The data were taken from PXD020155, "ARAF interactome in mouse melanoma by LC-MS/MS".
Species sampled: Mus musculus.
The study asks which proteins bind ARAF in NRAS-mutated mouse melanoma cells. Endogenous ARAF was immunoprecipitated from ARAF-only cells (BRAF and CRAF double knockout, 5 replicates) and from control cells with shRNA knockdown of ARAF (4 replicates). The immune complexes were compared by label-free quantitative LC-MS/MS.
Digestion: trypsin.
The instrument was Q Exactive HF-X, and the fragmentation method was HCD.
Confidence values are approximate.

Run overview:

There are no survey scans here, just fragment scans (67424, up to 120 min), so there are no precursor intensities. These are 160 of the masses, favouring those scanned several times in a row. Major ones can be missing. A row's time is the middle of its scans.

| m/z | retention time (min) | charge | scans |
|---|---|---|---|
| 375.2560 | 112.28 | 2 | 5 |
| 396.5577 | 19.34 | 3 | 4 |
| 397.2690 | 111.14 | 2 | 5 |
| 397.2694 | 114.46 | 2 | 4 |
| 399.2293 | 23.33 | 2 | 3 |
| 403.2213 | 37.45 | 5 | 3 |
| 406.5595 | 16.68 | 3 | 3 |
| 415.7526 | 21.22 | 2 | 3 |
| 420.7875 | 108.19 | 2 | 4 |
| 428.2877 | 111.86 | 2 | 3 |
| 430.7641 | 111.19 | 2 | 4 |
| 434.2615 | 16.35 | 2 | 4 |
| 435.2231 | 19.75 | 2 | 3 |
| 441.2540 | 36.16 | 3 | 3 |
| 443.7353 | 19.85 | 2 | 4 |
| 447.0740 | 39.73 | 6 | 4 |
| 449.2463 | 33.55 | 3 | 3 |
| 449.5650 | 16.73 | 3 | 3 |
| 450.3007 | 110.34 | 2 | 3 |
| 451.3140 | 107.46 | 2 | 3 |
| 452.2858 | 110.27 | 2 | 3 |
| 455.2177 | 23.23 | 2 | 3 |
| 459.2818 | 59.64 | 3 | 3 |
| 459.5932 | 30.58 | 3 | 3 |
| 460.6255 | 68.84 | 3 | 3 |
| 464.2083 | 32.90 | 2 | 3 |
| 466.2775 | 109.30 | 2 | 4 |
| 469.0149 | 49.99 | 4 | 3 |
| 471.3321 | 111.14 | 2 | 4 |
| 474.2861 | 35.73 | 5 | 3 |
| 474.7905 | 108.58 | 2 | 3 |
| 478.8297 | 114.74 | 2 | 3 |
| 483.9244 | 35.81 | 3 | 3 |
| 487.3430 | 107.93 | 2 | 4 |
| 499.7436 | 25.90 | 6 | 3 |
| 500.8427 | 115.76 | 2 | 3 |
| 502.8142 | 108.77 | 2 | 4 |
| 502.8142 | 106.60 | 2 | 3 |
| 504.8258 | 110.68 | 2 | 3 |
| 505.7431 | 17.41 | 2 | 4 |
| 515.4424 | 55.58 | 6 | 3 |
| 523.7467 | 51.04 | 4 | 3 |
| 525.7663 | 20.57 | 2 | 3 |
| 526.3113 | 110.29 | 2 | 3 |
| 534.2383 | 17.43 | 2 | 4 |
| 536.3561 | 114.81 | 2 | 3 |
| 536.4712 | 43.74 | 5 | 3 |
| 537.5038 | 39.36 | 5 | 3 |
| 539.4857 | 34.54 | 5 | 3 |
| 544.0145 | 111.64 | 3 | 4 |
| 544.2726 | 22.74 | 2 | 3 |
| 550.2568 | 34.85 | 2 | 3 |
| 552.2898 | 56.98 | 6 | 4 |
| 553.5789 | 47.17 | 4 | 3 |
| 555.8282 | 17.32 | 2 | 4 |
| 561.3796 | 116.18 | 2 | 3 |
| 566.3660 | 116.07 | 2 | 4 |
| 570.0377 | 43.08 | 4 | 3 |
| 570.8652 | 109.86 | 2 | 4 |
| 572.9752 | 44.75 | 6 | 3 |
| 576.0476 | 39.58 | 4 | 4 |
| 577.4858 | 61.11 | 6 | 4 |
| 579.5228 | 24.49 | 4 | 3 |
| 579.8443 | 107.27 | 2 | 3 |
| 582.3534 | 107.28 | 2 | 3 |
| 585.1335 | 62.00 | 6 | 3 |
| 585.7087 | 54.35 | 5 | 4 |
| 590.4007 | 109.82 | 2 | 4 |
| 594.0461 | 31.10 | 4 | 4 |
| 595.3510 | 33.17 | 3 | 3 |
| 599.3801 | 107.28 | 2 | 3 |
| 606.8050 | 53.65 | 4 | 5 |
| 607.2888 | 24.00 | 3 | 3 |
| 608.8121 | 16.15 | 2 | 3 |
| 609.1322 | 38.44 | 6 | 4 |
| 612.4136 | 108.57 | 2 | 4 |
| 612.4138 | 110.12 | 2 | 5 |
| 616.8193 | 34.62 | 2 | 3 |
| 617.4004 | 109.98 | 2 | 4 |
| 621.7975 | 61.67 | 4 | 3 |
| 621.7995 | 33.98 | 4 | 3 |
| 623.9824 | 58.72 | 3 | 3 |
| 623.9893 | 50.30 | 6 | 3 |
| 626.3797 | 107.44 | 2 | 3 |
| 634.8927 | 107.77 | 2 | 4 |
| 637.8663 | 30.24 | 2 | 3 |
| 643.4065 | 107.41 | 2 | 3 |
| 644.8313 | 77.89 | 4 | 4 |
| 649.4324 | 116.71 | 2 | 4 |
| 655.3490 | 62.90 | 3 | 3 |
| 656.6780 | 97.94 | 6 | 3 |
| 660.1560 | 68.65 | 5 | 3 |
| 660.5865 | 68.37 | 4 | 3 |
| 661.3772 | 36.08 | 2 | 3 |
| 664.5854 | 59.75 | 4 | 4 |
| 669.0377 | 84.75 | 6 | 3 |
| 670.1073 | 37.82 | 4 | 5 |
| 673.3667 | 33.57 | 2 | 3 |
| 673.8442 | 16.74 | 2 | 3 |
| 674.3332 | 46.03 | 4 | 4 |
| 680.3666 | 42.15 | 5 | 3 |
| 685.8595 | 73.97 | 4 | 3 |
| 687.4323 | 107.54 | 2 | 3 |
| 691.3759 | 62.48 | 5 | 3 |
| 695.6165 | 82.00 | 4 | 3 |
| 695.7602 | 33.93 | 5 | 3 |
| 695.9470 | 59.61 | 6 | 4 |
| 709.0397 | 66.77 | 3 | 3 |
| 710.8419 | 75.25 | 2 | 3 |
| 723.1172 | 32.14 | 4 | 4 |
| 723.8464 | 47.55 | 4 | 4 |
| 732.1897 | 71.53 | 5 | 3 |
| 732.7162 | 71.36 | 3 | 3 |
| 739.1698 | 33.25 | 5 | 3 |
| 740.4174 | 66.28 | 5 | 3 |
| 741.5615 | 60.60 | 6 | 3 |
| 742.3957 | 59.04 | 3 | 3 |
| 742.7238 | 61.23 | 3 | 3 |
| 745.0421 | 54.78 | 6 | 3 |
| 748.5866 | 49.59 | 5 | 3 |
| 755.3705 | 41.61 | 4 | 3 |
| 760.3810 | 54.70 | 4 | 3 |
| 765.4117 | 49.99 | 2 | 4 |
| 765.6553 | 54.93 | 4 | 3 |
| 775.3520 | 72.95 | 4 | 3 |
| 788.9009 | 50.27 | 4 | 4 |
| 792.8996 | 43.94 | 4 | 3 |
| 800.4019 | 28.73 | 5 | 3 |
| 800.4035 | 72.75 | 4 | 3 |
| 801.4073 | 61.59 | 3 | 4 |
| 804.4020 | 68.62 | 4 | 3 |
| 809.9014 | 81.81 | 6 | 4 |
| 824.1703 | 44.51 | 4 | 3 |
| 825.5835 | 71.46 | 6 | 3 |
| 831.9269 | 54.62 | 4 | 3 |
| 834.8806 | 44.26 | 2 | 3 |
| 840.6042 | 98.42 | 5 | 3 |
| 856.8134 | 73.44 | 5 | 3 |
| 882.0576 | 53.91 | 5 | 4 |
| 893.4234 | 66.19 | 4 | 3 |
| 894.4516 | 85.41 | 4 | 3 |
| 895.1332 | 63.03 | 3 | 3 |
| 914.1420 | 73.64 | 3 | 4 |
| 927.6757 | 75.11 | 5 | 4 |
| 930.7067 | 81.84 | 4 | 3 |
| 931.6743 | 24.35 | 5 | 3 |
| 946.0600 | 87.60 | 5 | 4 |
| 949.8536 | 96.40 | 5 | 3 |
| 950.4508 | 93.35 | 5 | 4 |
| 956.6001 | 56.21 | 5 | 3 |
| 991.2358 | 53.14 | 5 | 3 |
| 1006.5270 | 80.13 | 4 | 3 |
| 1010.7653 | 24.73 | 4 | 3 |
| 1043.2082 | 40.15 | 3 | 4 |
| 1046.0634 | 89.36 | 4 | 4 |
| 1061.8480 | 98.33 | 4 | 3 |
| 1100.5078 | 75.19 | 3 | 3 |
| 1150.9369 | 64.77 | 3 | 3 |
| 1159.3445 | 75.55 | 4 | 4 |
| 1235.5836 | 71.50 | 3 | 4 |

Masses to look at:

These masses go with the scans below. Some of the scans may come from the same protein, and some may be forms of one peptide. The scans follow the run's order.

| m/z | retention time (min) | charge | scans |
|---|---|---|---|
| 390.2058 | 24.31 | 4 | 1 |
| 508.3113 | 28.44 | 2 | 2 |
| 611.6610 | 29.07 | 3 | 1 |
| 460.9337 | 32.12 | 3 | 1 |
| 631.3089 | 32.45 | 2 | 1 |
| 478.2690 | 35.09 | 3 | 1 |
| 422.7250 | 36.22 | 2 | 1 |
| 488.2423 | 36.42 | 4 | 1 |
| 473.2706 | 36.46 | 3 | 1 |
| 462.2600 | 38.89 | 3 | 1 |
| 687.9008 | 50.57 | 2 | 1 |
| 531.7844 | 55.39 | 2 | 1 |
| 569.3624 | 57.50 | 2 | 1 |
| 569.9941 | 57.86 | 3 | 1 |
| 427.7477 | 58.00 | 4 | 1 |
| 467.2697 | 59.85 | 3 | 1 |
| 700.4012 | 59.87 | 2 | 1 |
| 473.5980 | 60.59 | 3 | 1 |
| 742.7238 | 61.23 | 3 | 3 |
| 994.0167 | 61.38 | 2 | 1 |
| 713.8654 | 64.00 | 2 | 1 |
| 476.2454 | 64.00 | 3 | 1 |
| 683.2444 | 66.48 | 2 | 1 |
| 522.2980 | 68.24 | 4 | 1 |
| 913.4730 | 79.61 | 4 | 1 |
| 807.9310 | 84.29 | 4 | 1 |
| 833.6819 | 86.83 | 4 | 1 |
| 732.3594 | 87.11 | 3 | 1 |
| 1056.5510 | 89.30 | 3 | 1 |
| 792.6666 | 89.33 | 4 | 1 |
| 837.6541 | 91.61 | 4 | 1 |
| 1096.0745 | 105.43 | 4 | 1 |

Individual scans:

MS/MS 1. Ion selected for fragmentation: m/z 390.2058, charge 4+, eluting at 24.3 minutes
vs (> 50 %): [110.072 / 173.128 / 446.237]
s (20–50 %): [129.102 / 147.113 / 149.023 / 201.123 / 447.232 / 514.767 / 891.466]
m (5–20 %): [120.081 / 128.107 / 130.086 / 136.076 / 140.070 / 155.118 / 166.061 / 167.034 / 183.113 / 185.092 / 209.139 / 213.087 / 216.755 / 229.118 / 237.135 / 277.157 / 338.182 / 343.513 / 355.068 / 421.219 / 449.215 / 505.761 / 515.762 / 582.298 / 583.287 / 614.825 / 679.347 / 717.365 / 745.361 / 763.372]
Peaks accounted for: 147.113 -> y1; 891.466 -> y7; 446.237 -> y7++; 514.767 -> y8++; 343.513 -> y8+++; 614.825 -> y10++; 679.347 -> y11++; 201.123 -> b2; 129.102 -> y1-H2O; 130.086 -> y1-NH3; 505.761 -> y8-H2O++; 183.113 -> b2-H2O; 173.128 -> a2; 209.139 -> internal VH-CO; 229.118 -> internal VE; 237.135 -> internal VH; 338.182 -> internal TVH; 582.298 -> internal PVRDN; 745.361 -> internal PVRDNY; 110.072 -> imm H; 136.076 -> imm Y
Candidates, best first:
1. TVETVHPVRDNYK - strong, 90%
Source protein: HECT domain E3 ubiquitin protein ligase 4 (Hectd4, E9Q2E4)

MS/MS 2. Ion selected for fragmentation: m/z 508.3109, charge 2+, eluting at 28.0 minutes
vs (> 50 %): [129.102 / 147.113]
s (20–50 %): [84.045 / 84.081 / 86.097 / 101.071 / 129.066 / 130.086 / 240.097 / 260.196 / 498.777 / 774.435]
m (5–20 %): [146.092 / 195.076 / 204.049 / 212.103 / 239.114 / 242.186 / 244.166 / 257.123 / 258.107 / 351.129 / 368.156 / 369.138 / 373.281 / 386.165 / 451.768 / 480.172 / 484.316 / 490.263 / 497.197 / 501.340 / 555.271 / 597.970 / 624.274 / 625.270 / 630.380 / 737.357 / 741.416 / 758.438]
Peaks accounted for: 147.113 -> y1; 774.435 -> y7; 451.768 -> y8++; 242.186 -> b2; 129.102 -> y1-H2O; 130.086 -> y1-NH3; 84.045 -> imm E-H2O; 84.081 -> imm K-NH3; 86.097 -> imm L/I; 101.071 -> imm Q
Candidates, best first:
1. LKGLEQVTK - strong, 90%
Source protein: HECT domain E3 ubiquitin protein ligase 4 (Hectd4, E9Q2E4)

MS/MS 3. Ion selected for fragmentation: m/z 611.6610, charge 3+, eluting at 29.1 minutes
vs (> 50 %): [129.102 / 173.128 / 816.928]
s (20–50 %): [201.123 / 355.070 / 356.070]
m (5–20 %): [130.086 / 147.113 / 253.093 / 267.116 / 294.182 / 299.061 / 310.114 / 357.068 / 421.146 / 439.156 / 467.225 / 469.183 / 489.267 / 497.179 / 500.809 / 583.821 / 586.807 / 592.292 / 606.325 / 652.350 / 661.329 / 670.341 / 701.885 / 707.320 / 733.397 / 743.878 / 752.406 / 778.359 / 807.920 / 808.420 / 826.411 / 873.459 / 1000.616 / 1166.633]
Compared with scan 1, this peptide measures about 275.17 Da heavier. The peaks in common include that scan's b2 and y1. Moved by the same mass, divided by the ion's charge: that scan's y7 to 1166.633 (y9 here), y7++ to 583.821 (y9++ here), y8++ to 652.350 (y10++ here), y10++ to 752.406 (y12++ here), y11++ to 816.928 (y13++ here).
Peaks accounted for: 147.113 -> y1; 294.182 -> y2; 1166.633 -> y9; 583.821 -> y9++; 652.350 -> y10++; 701.885 -> y11++; 752.406 -> y12++; 816.928 -> y13++; 201.123 -> b2; 129.102 -> y1-H2O; 130.086 -> y1-NH3; 807.920 -> y13-H2O++; 808.420 -> y13-NH3++; 173.128 -> a2; 467.225 -> internal ETVH
Candidates, best first:
1. TVETVHPVRDNYKFK - very strong, 99%
Source protein: HECT domain E3 ubiquitin protein ligase 4 (Hectd4, E9Q2E4)

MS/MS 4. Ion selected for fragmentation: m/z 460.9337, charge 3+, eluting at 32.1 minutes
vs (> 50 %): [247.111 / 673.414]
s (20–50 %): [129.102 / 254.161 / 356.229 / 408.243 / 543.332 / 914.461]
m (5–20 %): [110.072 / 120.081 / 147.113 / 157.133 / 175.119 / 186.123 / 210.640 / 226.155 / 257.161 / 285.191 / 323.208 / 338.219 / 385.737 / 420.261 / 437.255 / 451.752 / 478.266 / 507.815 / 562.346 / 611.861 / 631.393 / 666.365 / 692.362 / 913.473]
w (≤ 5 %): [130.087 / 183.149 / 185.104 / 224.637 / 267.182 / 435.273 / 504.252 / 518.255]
Peaks accounted for: 175.119 -> y1; 435.273 -> y3; 631.393 -> y5; 507.815 -> y8++; 543.332 -> y9++; 611.861 -> y10++; 408.243 -> y10+++; 437.255 -> y11+++; 110.072 -> imm H; 120.081 -> imm F
Candidates, best first:
1. ASHAVRQPVFLR - strong, 95%
Source protein: HECT domain E3 ubiquitin protein ligase 4 (Hectd4, E9Q2E4)

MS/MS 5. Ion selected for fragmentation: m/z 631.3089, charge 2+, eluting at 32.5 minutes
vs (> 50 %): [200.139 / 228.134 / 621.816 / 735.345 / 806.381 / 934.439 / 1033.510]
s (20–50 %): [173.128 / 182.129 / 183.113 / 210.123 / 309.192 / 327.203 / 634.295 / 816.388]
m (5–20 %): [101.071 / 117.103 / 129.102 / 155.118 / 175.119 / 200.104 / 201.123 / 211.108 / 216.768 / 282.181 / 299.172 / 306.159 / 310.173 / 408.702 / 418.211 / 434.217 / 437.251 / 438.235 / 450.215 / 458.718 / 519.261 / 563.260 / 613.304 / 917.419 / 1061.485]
Peaks accounted for: 418.211 -> y4; 519.261 -> y5; 816.388 -> y8; 408.702 -> y8++; 1061.485 -> y11; 201.123 -> b2; 129.102 -> y1-H2O; 450.215 -> y9-H2O++; 183.113 -> b2-H2O; 173.128 -> a2
Candidates, best first:
1. SISGTPAETPACK - strong, 90%
Source protein: HECT domain E3 ubiquitin protein ligase 4 (Hectd4, E9Q2E4)
Likely also present: QVVQATAEQMR, charge 2, m/z 630.82; its peaks: 175.119 -> y1; 228.134 -> b2; 306.159 -> y2; 327.203 -> b3; 434.217 -> y3; 563.260 -> y4; 634.295 -> y5; 735.345 -> y6; 806.381 -> y7; 934.439 -> y8; 1033.510 -> y9

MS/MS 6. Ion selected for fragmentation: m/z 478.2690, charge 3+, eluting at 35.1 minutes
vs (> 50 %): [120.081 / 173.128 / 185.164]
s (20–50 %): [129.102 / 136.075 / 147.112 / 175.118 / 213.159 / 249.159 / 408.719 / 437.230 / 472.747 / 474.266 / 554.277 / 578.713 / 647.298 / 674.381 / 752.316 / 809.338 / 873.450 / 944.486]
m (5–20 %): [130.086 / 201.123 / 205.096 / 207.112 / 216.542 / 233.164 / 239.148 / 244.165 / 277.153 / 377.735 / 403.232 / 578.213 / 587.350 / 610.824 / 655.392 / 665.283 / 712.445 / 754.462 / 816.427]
Peaks accounted for: 147.112 -> y1; 816.427 -> y7; 408.719 -> y7++; 873.450 -> y8; 437.230 -> y8++; 944.486 -> y9; 472.747 -> y9++; 554.277 -> y10++; 610.824 -> y11++; 213.159 -> b2; 129.102 -> y1-H2O; 130.086 -> y1-NH3; 185.164 -> a2; 136.075 -> imm Y
Candidates, best first:
1. LVIYAGPNTNSRK - very strong, 99%
Source protein: HECT domain E3 ubiquitin protein ligase 4 (Hectd4, E9Q2E4)

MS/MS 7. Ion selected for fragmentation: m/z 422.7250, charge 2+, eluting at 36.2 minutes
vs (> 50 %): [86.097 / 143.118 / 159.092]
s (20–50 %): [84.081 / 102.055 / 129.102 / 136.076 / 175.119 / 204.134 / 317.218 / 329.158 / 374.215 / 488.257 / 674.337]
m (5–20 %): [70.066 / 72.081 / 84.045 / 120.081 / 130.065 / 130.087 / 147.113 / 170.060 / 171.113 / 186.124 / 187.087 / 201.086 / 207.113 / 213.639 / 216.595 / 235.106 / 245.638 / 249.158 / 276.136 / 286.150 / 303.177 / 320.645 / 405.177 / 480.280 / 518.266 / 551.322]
Peaks accounted for: 175.119 -> y1; 303.177 -> y2; 374.215 -> y3; 488.257 -> y4; 674.337 -> y5; 171.113 -> b2; 286.150 -> y2-NH3; 329.158 -> y5-NH3++; 143.118 -> a2; 84.045 -> imm Q-NH3; 86.097 -> imm L/I; 159.092 -> imm W
Candidates, best first:
1. GLWNAQR - very strong, 99%
Source protein: HECT domain E3 ubiquitin protein ligase 4 (Hectd4, E9Q2E4)
Likely also present: M(+15.99)KEIAEAYLGK, charge 3, m/z 423.56; its peaks: 147.113 -> y1; 204.134 -> y2; 276.136 -> b2; 317.218 -> y3; 405.177 -> b3; 480.280 -> y4; 518.266 -> b4; 551.322 -> y5

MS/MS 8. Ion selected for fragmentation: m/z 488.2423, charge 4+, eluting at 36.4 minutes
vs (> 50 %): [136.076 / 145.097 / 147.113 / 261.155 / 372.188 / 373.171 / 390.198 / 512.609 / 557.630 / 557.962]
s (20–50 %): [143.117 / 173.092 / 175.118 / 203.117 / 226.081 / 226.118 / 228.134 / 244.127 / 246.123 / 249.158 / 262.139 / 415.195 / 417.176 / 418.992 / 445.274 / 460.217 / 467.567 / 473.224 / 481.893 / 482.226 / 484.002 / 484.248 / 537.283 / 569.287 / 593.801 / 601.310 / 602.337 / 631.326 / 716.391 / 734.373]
Peaks accounted for: nothing assigned
Candidates, best first: none found

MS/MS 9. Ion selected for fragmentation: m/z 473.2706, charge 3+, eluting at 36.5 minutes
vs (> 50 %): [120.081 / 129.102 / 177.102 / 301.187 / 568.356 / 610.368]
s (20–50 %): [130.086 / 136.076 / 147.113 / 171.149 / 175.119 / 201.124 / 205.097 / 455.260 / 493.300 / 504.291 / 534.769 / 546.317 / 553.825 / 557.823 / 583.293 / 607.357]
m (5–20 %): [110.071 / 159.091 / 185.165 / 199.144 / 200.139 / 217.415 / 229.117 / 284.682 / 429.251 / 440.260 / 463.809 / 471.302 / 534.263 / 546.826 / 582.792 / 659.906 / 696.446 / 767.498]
Peaks accounted for: 147.113 -> y1; 471.302 -> y4; 568.356 -> y5; 284.682 -> y5++; 696.446 -> y6; 493.300 -> y9++; 557.823 -> y10++; 607.357 -> y11++; 205.097 -> b2; 129.102 -> y1-H2O; 130.086 -> y1-NH3; 177.102 -> a2; 200.139 -> internal AK; 201.124 -> internal VE-CO; 229.117 -> internal VE; 120.081 -> imm F
Candidates, best first:
1. GFVEFAAKPPARK - very strong, 99%
Source protein: Paraspeckle component 1 (Pspc1, Q8R326)

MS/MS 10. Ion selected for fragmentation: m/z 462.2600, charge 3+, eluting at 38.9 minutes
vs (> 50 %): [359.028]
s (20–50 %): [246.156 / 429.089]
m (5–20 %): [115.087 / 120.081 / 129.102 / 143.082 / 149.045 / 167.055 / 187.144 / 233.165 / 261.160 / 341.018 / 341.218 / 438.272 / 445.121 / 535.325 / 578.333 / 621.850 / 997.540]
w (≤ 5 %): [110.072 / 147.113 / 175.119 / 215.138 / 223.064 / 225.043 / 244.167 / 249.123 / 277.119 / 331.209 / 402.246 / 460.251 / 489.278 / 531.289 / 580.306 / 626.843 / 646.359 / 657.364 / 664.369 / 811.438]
Peaks accounted for: 175.119 -> y1; 246.156 -> y2; 460.251 -> y4; 531.289 -> y5; 578.333 -> y11++; 621.850 -> y12++; 657.364 -> y13++; 143.082 -> b2; 115.087 -> a2
Candidates, best first:
1. AASGALRNLAVDAR - very strong, 99%
Source protein: Catenin delta-1 (Ctnnd1, P30999)

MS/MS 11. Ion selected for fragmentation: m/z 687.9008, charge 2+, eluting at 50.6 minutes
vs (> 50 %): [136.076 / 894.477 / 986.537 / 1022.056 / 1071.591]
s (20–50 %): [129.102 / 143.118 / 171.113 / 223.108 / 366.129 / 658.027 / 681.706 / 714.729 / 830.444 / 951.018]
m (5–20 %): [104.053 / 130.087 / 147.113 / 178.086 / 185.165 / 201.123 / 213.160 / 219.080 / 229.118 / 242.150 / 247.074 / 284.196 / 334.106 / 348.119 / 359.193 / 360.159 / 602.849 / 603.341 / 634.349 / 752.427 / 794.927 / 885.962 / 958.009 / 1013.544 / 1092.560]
Peaks accounted for: 147.113 -> y1; 602.849 -> y11++; 171.113 -> b2; 284.196 -> b3; 129.102 -> y1-H2O; 130.087 -> y1-NH3; 143.118 -> a2
Candidates, best first:
1. AVLSSLRTALSEK - strong, 90%
Source protein: a variant or close relative of HECT domain E3 ubiquitin protein ligase 4 (Hectd4, E9Q2E4)

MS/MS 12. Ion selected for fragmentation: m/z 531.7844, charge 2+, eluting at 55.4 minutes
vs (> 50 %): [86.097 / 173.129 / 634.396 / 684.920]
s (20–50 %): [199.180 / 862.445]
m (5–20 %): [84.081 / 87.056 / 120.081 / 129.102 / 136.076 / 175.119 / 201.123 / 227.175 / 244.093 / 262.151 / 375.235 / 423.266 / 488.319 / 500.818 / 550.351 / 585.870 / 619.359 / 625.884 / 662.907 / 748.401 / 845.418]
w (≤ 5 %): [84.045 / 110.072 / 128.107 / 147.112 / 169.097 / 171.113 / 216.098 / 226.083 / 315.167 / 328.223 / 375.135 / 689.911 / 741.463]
Peaks accounted for: 175.119 -> y1; 262.151 -> y2; 375.235 -> y3; 488.319 -> y4; 619.359 -> y5; 748.401 -> y6; 862.445 -> y7; 201.123 -> b2; 315.167 -> b3; 845.418 -> y7-NH3; 173.129 -> a2; 199.180 -> internal LL-CO; 216.098 -> internal NE-CO; 226.083 -> internal NE-H2O; 227.175 -> internal LL; 244.093 -> internal NE; 375.135 -> internal NEM; 84.045 -> imm E-H2O; 86.097 -> imm L/I; 87.056 -> imm N
Candidates, best first:
1. SINEMLLSR - very strong, 99%
Source protein: HECT domain E3 ubiquitin protein ligase 4 (Hectd4, E9Q2E4)

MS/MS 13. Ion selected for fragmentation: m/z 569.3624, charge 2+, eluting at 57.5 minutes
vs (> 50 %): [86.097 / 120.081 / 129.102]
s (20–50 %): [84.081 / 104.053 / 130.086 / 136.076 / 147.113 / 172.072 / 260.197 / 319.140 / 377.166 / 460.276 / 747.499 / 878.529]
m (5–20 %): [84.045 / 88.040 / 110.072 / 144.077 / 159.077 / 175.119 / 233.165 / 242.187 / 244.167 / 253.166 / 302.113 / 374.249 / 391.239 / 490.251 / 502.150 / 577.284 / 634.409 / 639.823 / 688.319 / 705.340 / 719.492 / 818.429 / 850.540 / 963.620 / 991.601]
Peaks accounted for: 147.113 -> y1; 260.197 -> y2; 391.239 -> y3; 634.409 -> b6; 747.499 -> b7; 374.249 -> b7++; 878.529 -> b8; 991.601 -> b9; 129.102 -> y1-H2O; 130.086 -> y1-NH3; 242.187 -> y2-H2O; 253.166 -> b2-NH3; 719.492 -> a7; 850.540 -> a8; 963.620 -> a9; 84.081 -> imm K-NH3; 86.097 -> imm L/I; 104.053 -> imm M
Candidates, best first:
1. IRLPPGIMIK - strong, 90%
Source protein: HECT domain E3 ubiquitin protein ligase 4 (Hectd4, E9Q2E4)

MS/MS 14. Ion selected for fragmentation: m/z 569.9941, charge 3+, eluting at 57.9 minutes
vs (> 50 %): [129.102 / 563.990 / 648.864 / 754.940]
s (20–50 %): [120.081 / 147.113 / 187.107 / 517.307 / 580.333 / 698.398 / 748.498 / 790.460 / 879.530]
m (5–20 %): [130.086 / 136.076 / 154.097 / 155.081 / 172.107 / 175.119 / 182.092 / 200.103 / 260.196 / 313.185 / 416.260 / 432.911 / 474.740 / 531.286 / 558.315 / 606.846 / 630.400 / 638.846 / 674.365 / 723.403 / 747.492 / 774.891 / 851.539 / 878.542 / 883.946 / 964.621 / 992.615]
Peaks accounted for: 175.119 -> y1; 416.260 -> y4; 517.307 -> y5; 630.400 -> y6; 580.333 -> y10++; 648.864 -> y11++; 698.398 -> y12++; 754.940 -> y13++; 790.460 -> y14++; 200.103 -> b2; 313.185 -> b3; 182.092 -> b2-H2O; 474.740 -> b8-NH3++; 531.286 -> b9-NH3++; 172.107 -> a2; 563.990 -> parent-H2O+++
Candidates, best first:
1. QALVHMRELLTAAVR - very strong, 99%
Source protein: HECT domain E3 ubiquitin protein ligase 4 (Hectd4, E9Q2E4)

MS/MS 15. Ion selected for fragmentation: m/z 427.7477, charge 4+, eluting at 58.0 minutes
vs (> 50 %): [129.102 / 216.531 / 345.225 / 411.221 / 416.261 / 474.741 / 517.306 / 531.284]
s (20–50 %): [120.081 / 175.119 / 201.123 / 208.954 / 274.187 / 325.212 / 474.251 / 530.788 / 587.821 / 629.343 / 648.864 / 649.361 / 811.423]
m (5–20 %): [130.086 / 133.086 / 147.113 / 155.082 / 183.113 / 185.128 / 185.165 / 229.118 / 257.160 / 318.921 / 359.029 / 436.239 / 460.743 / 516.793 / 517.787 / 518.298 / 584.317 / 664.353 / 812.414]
Same neutral mass as scan 14, at another charge and at about the same time. Shared peaks include that scan's y1, y4, y5 and y11++.
Peaks accounted for: 175.119 -> y1; 274.187 -> y2; 345.225 -> y3; 416.261 -> y4; 517.306 -> y5; 648.864 -> y11++; 257.160 -> y2-NH3; 474.251 -> b8-H2O++; 474.741 -> b8-NH3++; 530.788 -> b9-H2O++; 531.284 -> b9-NH3++; 587.821 -> b10-NH3++; 185.128 -> internal AL; 649.361 -> y11++ isotope
Candidates, best first:
1. QALVHMRELLTAAVR - strong, 90%
Source protein: HECT domain E3 ubiquitin protein ligase 4 (Hectd4, E9Q2E4)

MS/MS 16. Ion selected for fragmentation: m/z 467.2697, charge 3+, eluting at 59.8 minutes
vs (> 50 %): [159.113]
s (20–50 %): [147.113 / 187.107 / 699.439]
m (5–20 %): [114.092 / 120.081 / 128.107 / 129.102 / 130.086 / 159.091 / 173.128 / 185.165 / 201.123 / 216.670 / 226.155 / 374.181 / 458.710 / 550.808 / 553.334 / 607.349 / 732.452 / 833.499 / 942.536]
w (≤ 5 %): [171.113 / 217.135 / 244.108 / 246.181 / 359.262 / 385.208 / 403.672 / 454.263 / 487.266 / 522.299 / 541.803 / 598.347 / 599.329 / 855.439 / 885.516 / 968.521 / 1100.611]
Peaks accounted for: 147.113 -> y1; 246.181 -> y2; 359.262 -> y3; 699.439 -> y6; 885.516 -> y7; 942.536 -> y8; 522.299 -> y9++; 1100.611 -> y10; 550.808 -> y10++; 607.349 -> y11++; 187.107 -> b2; 129.102 -> y1-H2O; 130.086 -> y1-NH3; 541.803 -> y10-H2O++; 598.347 -> y11-H2O++; 159.113 -> a2; 171.113 -> internal LG; 226.155 -> internal PK; 244.108 -> internal GW; 454.263 -> internal PKDL; 553.334 -> internal PKDLV; 159.091 -> imm W
Candidates, best first:
1. SVLGTGWPKDLVK - very strong, 99%
Source protein: HECT domain E3 ubiquitin protein ligase 4 (Hectd4, E9Q2E4)

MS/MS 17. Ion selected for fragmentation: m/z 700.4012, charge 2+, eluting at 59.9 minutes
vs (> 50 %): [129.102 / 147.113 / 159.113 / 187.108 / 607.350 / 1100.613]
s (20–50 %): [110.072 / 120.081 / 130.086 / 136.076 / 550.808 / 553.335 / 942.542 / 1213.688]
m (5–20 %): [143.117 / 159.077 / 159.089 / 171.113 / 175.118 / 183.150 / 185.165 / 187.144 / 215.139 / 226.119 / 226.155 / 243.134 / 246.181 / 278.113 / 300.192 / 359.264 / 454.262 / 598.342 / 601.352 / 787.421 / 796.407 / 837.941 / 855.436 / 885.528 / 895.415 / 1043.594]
Same neutral mass as scan 16, in a different charge state and at about the same time. Recurring here: scan 16's y1, y2, y3, y7, y8, y10, y10++ and y11++.
Peaks accounted for: 147.113 -> y1; 246.181 -> y2; 359.264 -> y3; 885.528 -> y7; 942.542 -> y8; 1043.594 -> y9; 1100.613 -> y10; 550.808 -> y10++; 1213.688 -> y11; 607.350 -> y11++; 187.108 -> b2; 300.192 -> b3; 129.102 -> y1-H2O; 130.086 -> y1-NH3; 598.342 -> y11-H2O++; 159.113 -> a2; 143.117 -> internal LG-CO; 159.077 -> internal GT; 171.113 -> internal LG; 226.155 -> internal PK; 553.335 -> internal PKDLV; 159.089 -> imm W
Candidates, best first:
1. SVLGTGWPKDLVK - very strong, 99%
Source protein: HECT domain E3 ubiquitin protein ligase 4 (Hectd4, E9Q2E4)

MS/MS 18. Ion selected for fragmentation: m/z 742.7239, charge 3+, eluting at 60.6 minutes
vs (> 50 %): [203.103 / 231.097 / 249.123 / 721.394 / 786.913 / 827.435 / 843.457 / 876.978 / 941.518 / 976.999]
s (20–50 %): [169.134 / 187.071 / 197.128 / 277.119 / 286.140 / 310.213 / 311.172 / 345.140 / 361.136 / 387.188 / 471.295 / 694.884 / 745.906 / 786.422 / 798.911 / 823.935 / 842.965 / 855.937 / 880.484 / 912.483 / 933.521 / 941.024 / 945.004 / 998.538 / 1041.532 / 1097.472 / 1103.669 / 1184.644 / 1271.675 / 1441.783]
Peaks accounted for: 1103.669 -> y9; 745.906 -> y13++; 827.435 -> y14++; 876.978 -> y15++; 933.521 -> y16++; 361.136 -> b4
Candidates, best first:
1. SSGEIVYCGQVFEKSPLRVK - strong, 90%
Source protein: Large ribosomal subunit protein eL20 (Rpl18a, P62717)

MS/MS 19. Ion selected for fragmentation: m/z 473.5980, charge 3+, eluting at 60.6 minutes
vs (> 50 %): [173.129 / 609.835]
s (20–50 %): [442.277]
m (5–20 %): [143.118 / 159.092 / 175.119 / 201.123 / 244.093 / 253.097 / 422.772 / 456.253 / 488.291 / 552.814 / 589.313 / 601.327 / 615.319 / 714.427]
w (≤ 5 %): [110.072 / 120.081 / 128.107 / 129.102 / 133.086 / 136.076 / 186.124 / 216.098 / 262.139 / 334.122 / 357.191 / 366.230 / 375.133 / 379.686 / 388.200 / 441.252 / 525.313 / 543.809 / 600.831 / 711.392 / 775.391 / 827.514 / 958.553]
Peaks accounted for: 175.119 -> y1; 366.230 -> y6++; 422.772 -> y7++; 488.291 -> y8++; 552.814 -> y9++; 609.835 -> y10++; 201.123 -> b2; 714.427 -> y6-NH3; 827.514 -> y7-NH3; 958.553 -> y8-NH3; 543.809 -> y9-H2O++; 600.831 -> y10-H2O++; 601.327 -> y10-NH3++; 173.129 -> a2; 216.098 -> internal NE-CO; 244.093 -> internal NE; 375.133 -> internal NEM
Candidates, best first:
1. SINEMLLSRLSR - very strong, 99%
Source protein: HECT domain E3 ubiquitin protein ligase 4 (Hectd4, E9Q2E4)
Likely also present: GLWM(+15.99)PLGR, charge 2, m/z 473.25; its peaks: 357.191 -> b3; 442.277 -> y4; 589.313 -> y5; 775.391 -> y6

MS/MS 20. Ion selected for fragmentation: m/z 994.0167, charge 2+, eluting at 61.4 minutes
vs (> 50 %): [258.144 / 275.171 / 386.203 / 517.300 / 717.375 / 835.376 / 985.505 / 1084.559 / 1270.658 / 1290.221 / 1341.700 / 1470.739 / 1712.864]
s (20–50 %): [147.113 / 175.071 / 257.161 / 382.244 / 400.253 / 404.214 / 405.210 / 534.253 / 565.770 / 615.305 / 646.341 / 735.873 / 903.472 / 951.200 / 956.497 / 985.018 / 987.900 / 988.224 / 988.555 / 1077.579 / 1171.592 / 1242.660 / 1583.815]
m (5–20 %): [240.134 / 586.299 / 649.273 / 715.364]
Peaks accounted for: 147.113 -> y1; 275.171 -> y2; 404.214 -> y3; 517.300 -> y4; 646.341 -> y5; 717.375 -> y6; 903.472 -> y8; 715.364 -> b6; 956.497 -> b8; 1084.559 -> b9; 1171.592 -> b10; 586.299 -> b10++; 1270.658 -> b11; 1341.700 -> b12; 1470.739 -> b13; 735.873 -> b13++; 1583.815 -> b14; 1712.864 -> b15; 257.161 -> y2-H2O; 258.144 -> y2-NH3; 386.203 -> y3-H2O; 1242.660 -> a11; 985.018 -> parent-H2O++; 985.505 -> parent-NH3++
Candidates, best first:
1. LNAMERQLQSVAELEQK - very strong, 99%
Source protein: HECT domain E3 ubiquitin protein ligase 4 (Hectd4, E9Q2E4)

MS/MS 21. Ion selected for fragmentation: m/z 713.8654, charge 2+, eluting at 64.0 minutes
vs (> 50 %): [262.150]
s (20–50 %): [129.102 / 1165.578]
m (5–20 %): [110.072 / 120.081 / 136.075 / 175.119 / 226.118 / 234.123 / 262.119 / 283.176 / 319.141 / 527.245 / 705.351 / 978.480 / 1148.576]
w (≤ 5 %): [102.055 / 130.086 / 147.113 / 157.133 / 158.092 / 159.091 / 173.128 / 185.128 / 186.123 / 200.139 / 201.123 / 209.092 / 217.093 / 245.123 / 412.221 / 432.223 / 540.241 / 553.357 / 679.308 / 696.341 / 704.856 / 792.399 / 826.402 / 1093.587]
Peaks accounted for: 175.119 -> y1; 262.150 -> y2; 540.241 -> y4; 696.341 -> y5; 262.119 -> b2; 319.141 -> b3; 432.223 -> b4; 1165.578 -> b9; 158.092 -> y1-NH3; 245.123 -> y2-NH3; 792.399 -> y6-NH3; 978.480 -> y7-NH3; 1148.576 -> y9-NH3; 234.123 -> a2; 704.856 -> parent-H2O++; 705.351 -> parent-NH3++; 120.081 -> imm F; 136.075 -> imm Y; 159.091 -> imm W
Candidates, best first:
1. NFGIWLRYDSR - very strong, 99%
Source protein: Large ribosomal subunit protein eL20 (Rpl18a, P62717)

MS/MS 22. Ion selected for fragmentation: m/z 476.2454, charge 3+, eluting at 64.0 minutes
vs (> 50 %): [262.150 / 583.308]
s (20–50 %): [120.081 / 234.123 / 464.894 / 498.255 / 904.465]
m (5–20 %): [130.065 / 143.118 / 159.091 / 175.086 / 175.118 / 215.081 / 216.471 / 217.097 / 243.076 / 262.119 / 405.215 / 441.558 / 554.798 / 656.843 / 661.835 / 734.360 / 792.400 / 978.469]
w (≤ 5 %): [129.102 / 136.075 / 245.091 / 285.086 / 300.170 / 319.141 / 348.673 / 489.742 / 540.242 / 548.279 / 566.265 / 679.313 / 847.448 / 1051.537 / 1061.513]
Same neutral mass as scan 21, at another charge and at about the same time. Shared peaks include scan 21's b2, b3, y1, y2 and y4.
Peaks accounted for: 175.118 -> y1; 262.150 -> y2; 540.242 -> y4; 348.673 -> y5++; 405.215 -> y6++; 498.255 -> y7++; 554.798 -> y8++; 583.308 -> y9++; 656.843 -> y10++; 262.119 -> b2; 319.141 -> b3; 679.313 -> y5-NH3; 792.400 -> y6-NH3; 978.469 -> y7-NH3; 489.742 -> y7-NH3++; 245.091 -> b2-NH3; 234.123 -> a2; 300.170 -> internal IW; 548.279 -> internal LRYD; 120.081 -> imm F; 136.075 -> imm Y; 159.091 -> imm W
Candidates, best first:
1. NFGIWLRYDSR - very strong, 99%
Source protein: Large ribosomal subunit protein eL20 (Rpl18a, P62717)

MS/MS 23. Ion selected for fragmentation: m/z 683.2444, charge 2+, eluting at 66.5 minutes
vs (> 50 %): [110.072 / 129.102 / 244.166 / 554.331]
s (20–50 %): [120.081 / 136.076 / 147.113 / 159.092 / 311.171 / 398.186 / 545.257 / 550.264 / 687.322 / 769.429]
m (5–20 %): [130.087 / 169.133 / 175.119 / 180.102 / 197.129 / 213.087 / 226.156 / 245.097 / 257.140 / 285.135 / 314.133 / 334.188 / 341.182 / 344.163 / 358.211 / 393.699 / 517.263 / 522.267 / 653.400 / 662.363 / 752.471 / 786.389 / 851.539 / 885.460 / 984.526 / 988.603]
Peaks accounted for: nothing assigned
Candidates, best first: no peptide assigned
Several fragments fit a peptide of similar m/z: IM(+15.99)HFPTWVDLKGEDSVPDTVHHVVVPVNPK, charge 5, m/z 682.55; its peaks: 147.113 -> y1; 244.166 -> y2; 358.211 -> y3; 398.186 -> b3; 545.257 -> b4; 554.331 -> y5; 653.400 -> y6; 752.471 -> y7; 851.539 -> y8

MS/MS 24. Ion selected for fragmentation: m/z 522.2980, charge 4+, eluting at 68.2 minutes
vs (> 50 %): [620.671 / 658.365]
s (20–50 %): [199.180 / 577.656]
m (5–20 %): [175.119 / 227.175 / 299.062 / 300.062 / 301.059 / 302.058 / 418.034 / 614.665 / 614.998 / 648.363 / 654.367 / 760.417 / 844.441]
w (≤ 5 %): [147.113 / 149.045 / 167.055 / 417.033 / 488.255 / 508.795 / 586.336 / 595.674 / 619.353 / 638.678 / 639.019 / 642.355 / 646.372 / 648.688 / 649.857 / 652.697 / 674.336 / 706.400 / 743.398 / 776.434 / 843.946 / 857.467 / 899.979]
Against scan 7, this peptide measures about 1241.73 Da heavier. The peaks in common include scan 7's y1, y4 and y5.
Peaks accounted for: 175.119 -> y1; 488.255 -> y4; 674.336 -> y5; 844.441 -> y7; 649.857 -> y11++; 706.400 -> y12++; 577.656 -> y14+++; 620.671 -> y15+++; 658.365 -> y16+++; 227.175 -> b2; 857.467 -> y14-NH3++; 199.180 -> a2
Candidates, best first:
1. LLEYRLNALRGLWNAQR - very strong, 99%
Source protein: HECT domain E3 ubiquitin protein ligase 4 (Hectd4, E9Q2E4)

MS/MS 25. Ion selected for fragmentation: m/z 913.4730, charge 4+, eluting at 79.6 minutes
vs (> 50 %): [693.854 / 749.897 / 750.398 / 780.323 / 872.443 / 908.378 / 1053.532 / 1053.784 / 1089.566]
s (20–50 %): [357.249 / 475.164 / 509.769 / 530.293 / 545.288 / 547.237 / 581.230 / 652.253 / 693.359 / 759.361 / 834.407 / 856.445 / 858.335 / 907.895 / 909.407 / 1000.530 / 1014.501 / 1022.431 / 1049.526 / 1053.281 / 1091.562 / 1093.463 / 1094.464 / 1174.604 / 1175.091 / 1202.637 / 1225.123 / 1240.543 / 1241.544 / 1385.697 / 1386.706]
Peaks accounted for: 357.249 -> y3; 1174.604 -> y23++; 834.407 -> b8; 509.769 -> b10++; 1089.566 -> b11; 545.288 -> b11++; 1202.637 -> b12; 1225.123 -> b24++; 1000.530 -> b10-H2O
Candidates, best first:
1. YRASPSATLAALTGSTISNTLKEDQAANTSCGLPLK - weak, 60%
Source protein: HECT domain E3 ubiquitin protein ligase 4 (Hectd4, E9Q2E4), if the peptide is right

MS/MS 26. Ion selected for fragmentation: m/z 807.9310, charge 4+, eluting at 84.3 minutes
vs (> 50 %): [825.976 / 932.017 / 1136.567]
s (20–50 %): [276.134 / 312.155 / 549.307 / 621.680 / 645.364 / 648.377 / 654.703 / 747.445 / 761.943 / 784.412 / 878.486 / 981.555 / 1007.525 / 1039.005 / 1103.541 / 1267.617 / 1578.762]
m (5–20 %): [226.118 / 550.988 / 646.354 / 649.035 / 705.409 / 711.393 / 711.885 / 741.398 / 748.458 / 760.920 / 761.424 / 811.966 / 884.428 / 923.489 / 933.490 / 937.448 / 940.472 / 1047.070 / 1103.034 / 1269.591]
Peaks accounted for: 549.307 -> y5; 648.377 -> y6; 747.445 -> y7; 878.486 -> y8; 1007.525 -> y9; 1136.567 -> y10; 1267.617 -> y11; 1578.762 -> y14; 705.409 -> b12++; 761.943 -> b13++; 825.976 -> b14++; 550.988 -> b14+++; 932.017 -> b16++; 621.680 -> b16+++; 981.555 -> b17++; 654.703 -> b17+++; 1047.070 -> b18++; 741.398 -> b19+++; 784.412 -> b20+++; 923.489 -> b8-NH3; 226.118 -> internal PQ; 276.134 -> internal QF; 312.155 -> internal PDV
Candidates, best first:
1. ARPQFRPSIKEVIQPDVMEEMVVSCVIK - strong, 90%
Source protein: HECT domain E3 ubiquitin protein ligase 4 (Hectd4, E9Q2E4)

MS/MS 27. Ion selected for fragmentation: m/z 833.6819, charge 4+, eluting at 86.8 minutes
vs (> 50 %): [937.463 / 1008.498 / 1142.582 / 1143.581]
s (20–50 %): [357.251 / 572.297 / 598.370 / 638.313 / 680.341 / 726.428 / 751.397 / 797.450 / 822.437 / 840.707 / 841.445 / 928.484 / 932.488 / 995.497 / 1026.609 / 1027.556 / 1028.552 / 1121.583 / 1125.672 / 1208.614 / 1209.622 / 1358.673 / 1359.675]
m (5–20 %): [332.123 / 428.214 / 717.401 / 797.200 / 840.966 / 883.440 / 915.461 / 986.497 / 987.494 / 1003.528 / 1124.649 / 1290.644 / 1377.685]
Peaks accounted for: 357.251 -> y3; 717.401 -> y7; 932.488 -> y9; 1003.528 -> y10; 995.497 -> y19++; 915.461 -> y9-NH3; 986.497 -> y10-NH3; 987.494 -> y10-NH3 isotope
Candidates, best first:
1. ASPSATLAALTGSTISNTLKEDQAANTSCGLPLK - weak, 60%
Source protein: HECT domain E3 ubiquitin protein ligase 4 (Hectd4, E9Q2E4), if the peptide is right

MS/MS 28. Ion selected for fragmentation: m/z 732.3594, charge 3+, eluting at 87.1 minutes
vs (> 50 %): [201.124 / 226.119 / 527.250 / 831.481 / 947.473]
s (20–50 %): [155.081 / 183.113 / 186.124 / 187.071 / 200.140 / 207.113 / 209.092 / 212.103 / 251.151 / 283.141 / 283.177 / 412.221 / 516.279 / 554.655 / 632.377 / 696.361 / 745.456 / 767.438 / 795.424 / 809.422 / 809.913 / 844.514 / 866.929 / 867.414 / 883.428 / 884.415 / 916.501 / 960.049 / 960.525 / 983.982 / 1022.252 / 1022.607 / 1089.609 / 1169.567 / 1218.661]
Peaks accounted for: 632.377 -> y5; 745.456 -> y6; 844.514 -> y7; 1089.609 -> y9; 1218.661 -> y10; 809.422 -> y14++; 866.929 -> y15++; 983.982 -> y17++; 201.124 -> a2
Candidates, best first:
1. EVSFDGNDLENMVLSLREK - strong, 90%
Source protein: HECT domain E3 ubiquitin protein ligase 4 (Hectd4, E9Q2E4)

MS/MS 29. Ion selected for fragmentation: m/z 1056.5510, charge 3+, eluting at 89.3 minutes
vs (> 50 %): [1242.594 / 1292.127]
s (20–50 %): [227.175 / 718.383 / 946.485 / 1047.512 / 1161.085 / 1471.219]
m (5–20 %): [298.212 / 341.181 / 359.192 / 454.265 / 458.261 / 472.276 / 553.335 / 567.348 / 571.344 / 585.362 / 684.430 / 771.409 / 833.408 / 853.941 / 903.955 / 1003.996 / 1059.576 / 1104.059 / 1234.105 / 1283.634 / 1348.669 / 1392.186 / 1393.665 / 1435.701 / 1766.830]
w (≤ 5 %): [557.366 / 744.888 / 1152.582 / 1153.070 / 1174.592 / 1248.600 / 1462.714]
Peaks accounted for: 718.383 -> y8; 833.408 -> y9; 946.485 -> y10; 1059.576 -> y11; 1174.592 -> y12; 744.888 -> y15++; 853.941 -> y17++; 1003.996 -> y20++; 1047.512 -> y21++; 1104.059 -> y22++; 1161.085 -> y23++; 1242.594 -> y24++; 1292.127 -> y25++; 1348.669 -> y26++; 1392.186 -> y27++; 1435.701 -> y28++; 1471.219 -> y29++; 227.175 -> b2; 298.212 -> b3; 472.276 -> b5; 585.362 -> b6; 684.430 -> b7; 771.409 -> y16-H2O++; 1152.582 -> y23-NH3++; 1234.105 -> y24-NH3++; 1283.634 -> y25-NH3++; 1462.714 -> y29-NH3++; 454.265 -> b5-H2O; 567.348 -> b6-H2O; 557.366 -> a6; 359.192 -> internal LASS
Candidates, best first:
1. ILASSLVYNISDGQFASRADLIDAAGSSLGR - very strong, 99%
Source protein: HECT domain E3 ubiquitin protein ligase 4 (Hectd4, E9Q2E4)

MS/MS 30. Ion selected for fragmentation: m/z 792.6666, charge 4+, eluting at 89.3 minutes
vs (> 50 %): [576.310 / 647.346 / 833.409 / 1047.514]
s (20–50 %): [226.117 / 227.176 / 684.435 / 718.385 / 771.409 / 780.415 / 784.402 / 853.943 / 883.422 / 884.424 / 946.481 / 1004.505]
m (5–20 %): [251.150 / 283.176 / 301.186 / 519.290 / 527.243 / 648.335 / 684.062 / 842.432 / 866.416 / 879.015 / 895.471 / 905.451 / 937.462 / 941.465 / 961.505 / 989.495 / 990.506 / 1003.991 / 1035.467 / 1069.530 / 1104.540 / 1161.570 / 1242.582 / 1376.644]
The same neutral mass as scan 29, in a different charge state and at about the same time. The peaks in common include that scan's b2, b7, y8, y9, y17++, y20++ and y21++.
Peaks accounted for: 519.290 -> y5; 576.310 -> y6; 647.346 -> y7; 718.385 -> y8; 833.409 -> y9; 780.415 -> y16++; 853.943 -> y17++; 1003.991 -> y20++; 1047.514 -> y21++; 227.176 -> b2; 684.435 -> b7; 771.409 -> y16-H2O++
Candidates, best first:
1. ILASSLVYNISDGQFASRADLIDAAGSSLGR - strong, 90%
Source protein: HECT domain E3 ubiquitin protein ligase 4 (Hectd4, E9Q2E4)

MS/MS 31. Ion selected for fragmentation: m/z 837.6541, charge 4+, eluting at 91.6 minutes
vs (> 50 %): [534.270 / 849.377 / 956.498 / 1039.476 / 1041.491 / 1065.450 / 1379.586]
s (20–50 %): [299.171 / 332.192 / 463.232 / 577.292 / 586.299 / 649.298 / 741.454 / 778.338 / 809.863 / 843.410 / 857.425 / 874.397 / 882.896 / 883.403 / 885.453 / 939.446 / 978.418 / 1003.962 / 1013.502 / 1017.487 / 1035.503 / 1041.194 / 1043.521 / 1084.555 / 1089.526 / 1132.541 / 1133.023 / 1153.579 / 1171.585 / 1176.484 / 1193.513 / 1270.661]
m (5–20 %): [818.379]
Compared with scan 20, the neutral mass is about 1360.57 Da heavier. Recurring here: that scan's b8, b9, b10, b10++ and b11.
Peaks accounted for: 332.192 -> y3; 463.232 -> y4; 534.270 -> y5; 649.298 -> y6; 778.338 -> y7; 849.377 -> y8; 978.418 -> y9; 1065.450 -> y10; 1193.513 -> y11; 1379.586 -> y12; 818.379 -> y14++; 882.896 -> y15++; 939.446 -> y16++; 1003.962 -> y17++; 1039.476 -> y18++; 1132.541 -> y20++; 299.171 -> b3; 843.410 -> b7; 956.498 -> b8; 1084.555 -> b9; 1171.585 -> b10; 586.299 -> b10++; 1270.661 -> b11; 857.425 -> b22+++; 1176.484 -> y11-NH3; 809.863 -> y14-NH3++; 1153.579 -> b10-H2O; 577.292 -> b10-H2O++; 883.403 -> y15++ isotope
Candidates, best first:
1. LNAMERQLQSVAELEQKWQSEAEDAMQGK - very strong, 99%
Source protein: HECT domain E3 ubiquitin protein ligase 4 (Hectd4, E9Q2E4)

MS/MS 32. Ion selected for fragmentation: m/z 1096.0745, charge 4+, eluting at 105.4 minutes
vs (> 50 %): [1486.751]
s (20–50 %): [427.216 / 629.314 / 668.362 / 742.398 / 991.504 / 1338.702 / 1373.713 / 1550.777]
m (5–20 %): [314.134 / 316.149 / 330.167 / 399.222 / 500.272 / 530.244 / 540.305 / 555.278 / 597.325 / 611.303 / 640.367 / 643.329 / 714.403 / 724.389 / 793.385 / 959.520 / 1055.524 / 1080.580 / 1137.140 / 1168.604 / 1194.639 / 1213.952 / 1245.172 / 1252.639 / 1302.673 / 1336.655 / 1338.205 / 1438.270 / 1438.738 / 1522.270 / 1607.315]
Peaks accounted for: 714.403 -> y12++; 959.520 -> y16++; 1080.580 -> y18++; 1137.140 -> y19++; 1194.639 -> y20++; 1245.172 -> y21++; 1302.673 -> y22++; 1338.205 -> y23++; 1373.713 -> y24++; 1486.751 -> y26++; 991.504 -> y26+++; 1522.270 -> y27++; 1550.777 -> y28++; 1607.315 -> y29++; 1213.952 -> y33+++; 316.149 -> b3; 500.272 -> b5; 629.314 -> b6; 742.398 -> b7; 1055.524 -> b10; 1168.604 -> b11; 1338.702 -> b13; 611.303 -> b6-H2O; 724.389 -> b7-H2O; 314.134 -> internal PSE; 330.167 -> internal TDL; 427.216 -> internal ELPS; 540.305 -> internal PSEIL; 597.325 -> internal PSEILG
Candidates, best first:
1. VTDLAELPSEILGAPEAADTDLEILTFETKNPTELAERLR - strong, 90%
Source protein: HECT domain E3 ubiquitin protein ligase 4 (Hectd4, E9Q2E4)

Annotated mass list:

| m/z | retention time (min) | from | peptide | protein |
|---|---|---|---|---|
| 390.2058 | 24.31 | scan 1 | TVETVHPVRDNYK | Hectd4 |
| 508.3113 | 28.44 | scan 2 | LKGLEQVTK | Hectd4 |
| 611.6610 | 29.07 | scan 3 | TVETVHPVRDNYKFK | Hectd4 |
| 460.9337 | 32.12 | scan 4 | ASHAVRQPVFLR | Hectd4 |
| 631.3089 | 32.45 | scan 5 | SISGTPAETPACK | Hectd4 |
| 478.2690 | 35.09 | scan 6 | LVIYAGPNTNSRK | Hectd4 |
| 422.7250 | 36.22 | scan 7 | GLWNAQR | Hectd4 |
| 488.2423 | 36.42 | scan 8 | not assigned | - |
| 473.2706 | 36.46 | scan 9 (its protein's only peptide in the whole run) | GFVEFAAKPPARK | Pspc1 (rests on one peptide) |
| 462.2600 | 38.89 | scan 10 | AASGALRNLAVDAR | Ctnnd1 |
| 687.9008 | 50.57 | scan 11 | AVLSSLRTALSEK | a variant or close relative of Hectd4 |
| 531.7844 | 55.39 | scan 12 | SINEMLLSR | Hectd4 |
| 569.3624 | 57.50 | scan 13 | IRLPPGIMIK | Hectd4 |
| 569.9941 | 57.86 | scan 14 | QALVHMRELLTAAVR | Hectd4 |
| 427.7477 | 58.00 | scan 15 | QALVHMRELLTAAVR | Hectd4 |
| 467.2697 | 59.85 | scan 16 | SVLGTGWPKDLVK | Hectd4 |
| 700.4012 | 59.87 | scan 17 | SVLGTGWPKDLVK | Hectd4 |
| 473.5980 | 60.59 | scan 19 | SINEMLLSRLSR | Hectd4 |
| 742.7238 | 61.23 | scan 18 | SSGEIVYCGQVFEKSPLRVK | Rpl18a |
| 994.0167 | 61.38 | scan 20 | LNAMERQLQSVAELEQK | Hectd4 |
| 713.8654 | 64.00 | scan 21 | NFGIWLRYDSR | Rpl18a |
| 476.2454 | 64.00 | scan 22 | NFGIWLRYDSR | Rpl18a |
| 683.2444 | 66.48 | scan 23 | not assigned | - |
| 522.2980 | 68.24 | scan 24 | LLEYRLNALRGLWNAQR | Hectd4 |
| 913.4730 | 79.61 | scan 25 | YRASPSATLAALTGSTISNTLKEDQAANTSCGLPLK (uncertain) | Hectd4, if the peptide is right |
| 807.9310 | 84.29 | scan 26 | ARPQFRPSIKEVIQPDVMEEMVVSCVIK | Hectd4 |
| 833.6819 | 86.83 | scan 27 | ASPSATLAALTGSTISNTLKEDQAANTSCGLPLK (uncertain) | Hectd4, if the peptide is right |
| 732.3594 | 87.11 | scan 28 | EVSFDGNDLENMVLSLREK | Hectd4 |
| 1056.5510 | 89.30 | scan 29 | ILASSLVYNISDGQFASRADLIDAAGSSLGR | Hectd4 |
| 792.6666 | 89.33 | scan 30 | ILASSLVYNISDGQFASRADLIDAAGSSLGR | Hectd4 |
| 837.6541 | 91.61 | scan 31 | LNAMERQLQSVAELEQKWQSEAEDAMQGK | Hectd4 |
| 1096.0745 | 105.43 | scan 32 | VTDLAELPSEILGAPEAADTDLEILTFETKNPTELAERLR | Hectd4 |

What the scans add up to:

- Scans 1, 2, 3, 4, 5, 6, 7, 11, 12, 13, 14, 15, 16, 17, 19, 20, 24, 26, 28, 29, 30, 31 and 32: 20 peptides of HECT domain E3 ubiquitin protein ligase 4 (Hectd4, E9Q2E4) or of its close relatives. Scans 25 and 27 may belong here too.
- Scans 18, 21 and 22: 2 peptides of Large ribosomal subunit protein eL20 (Rpl18a, P62717). These scans cover residues 57-87 of its 176 residues.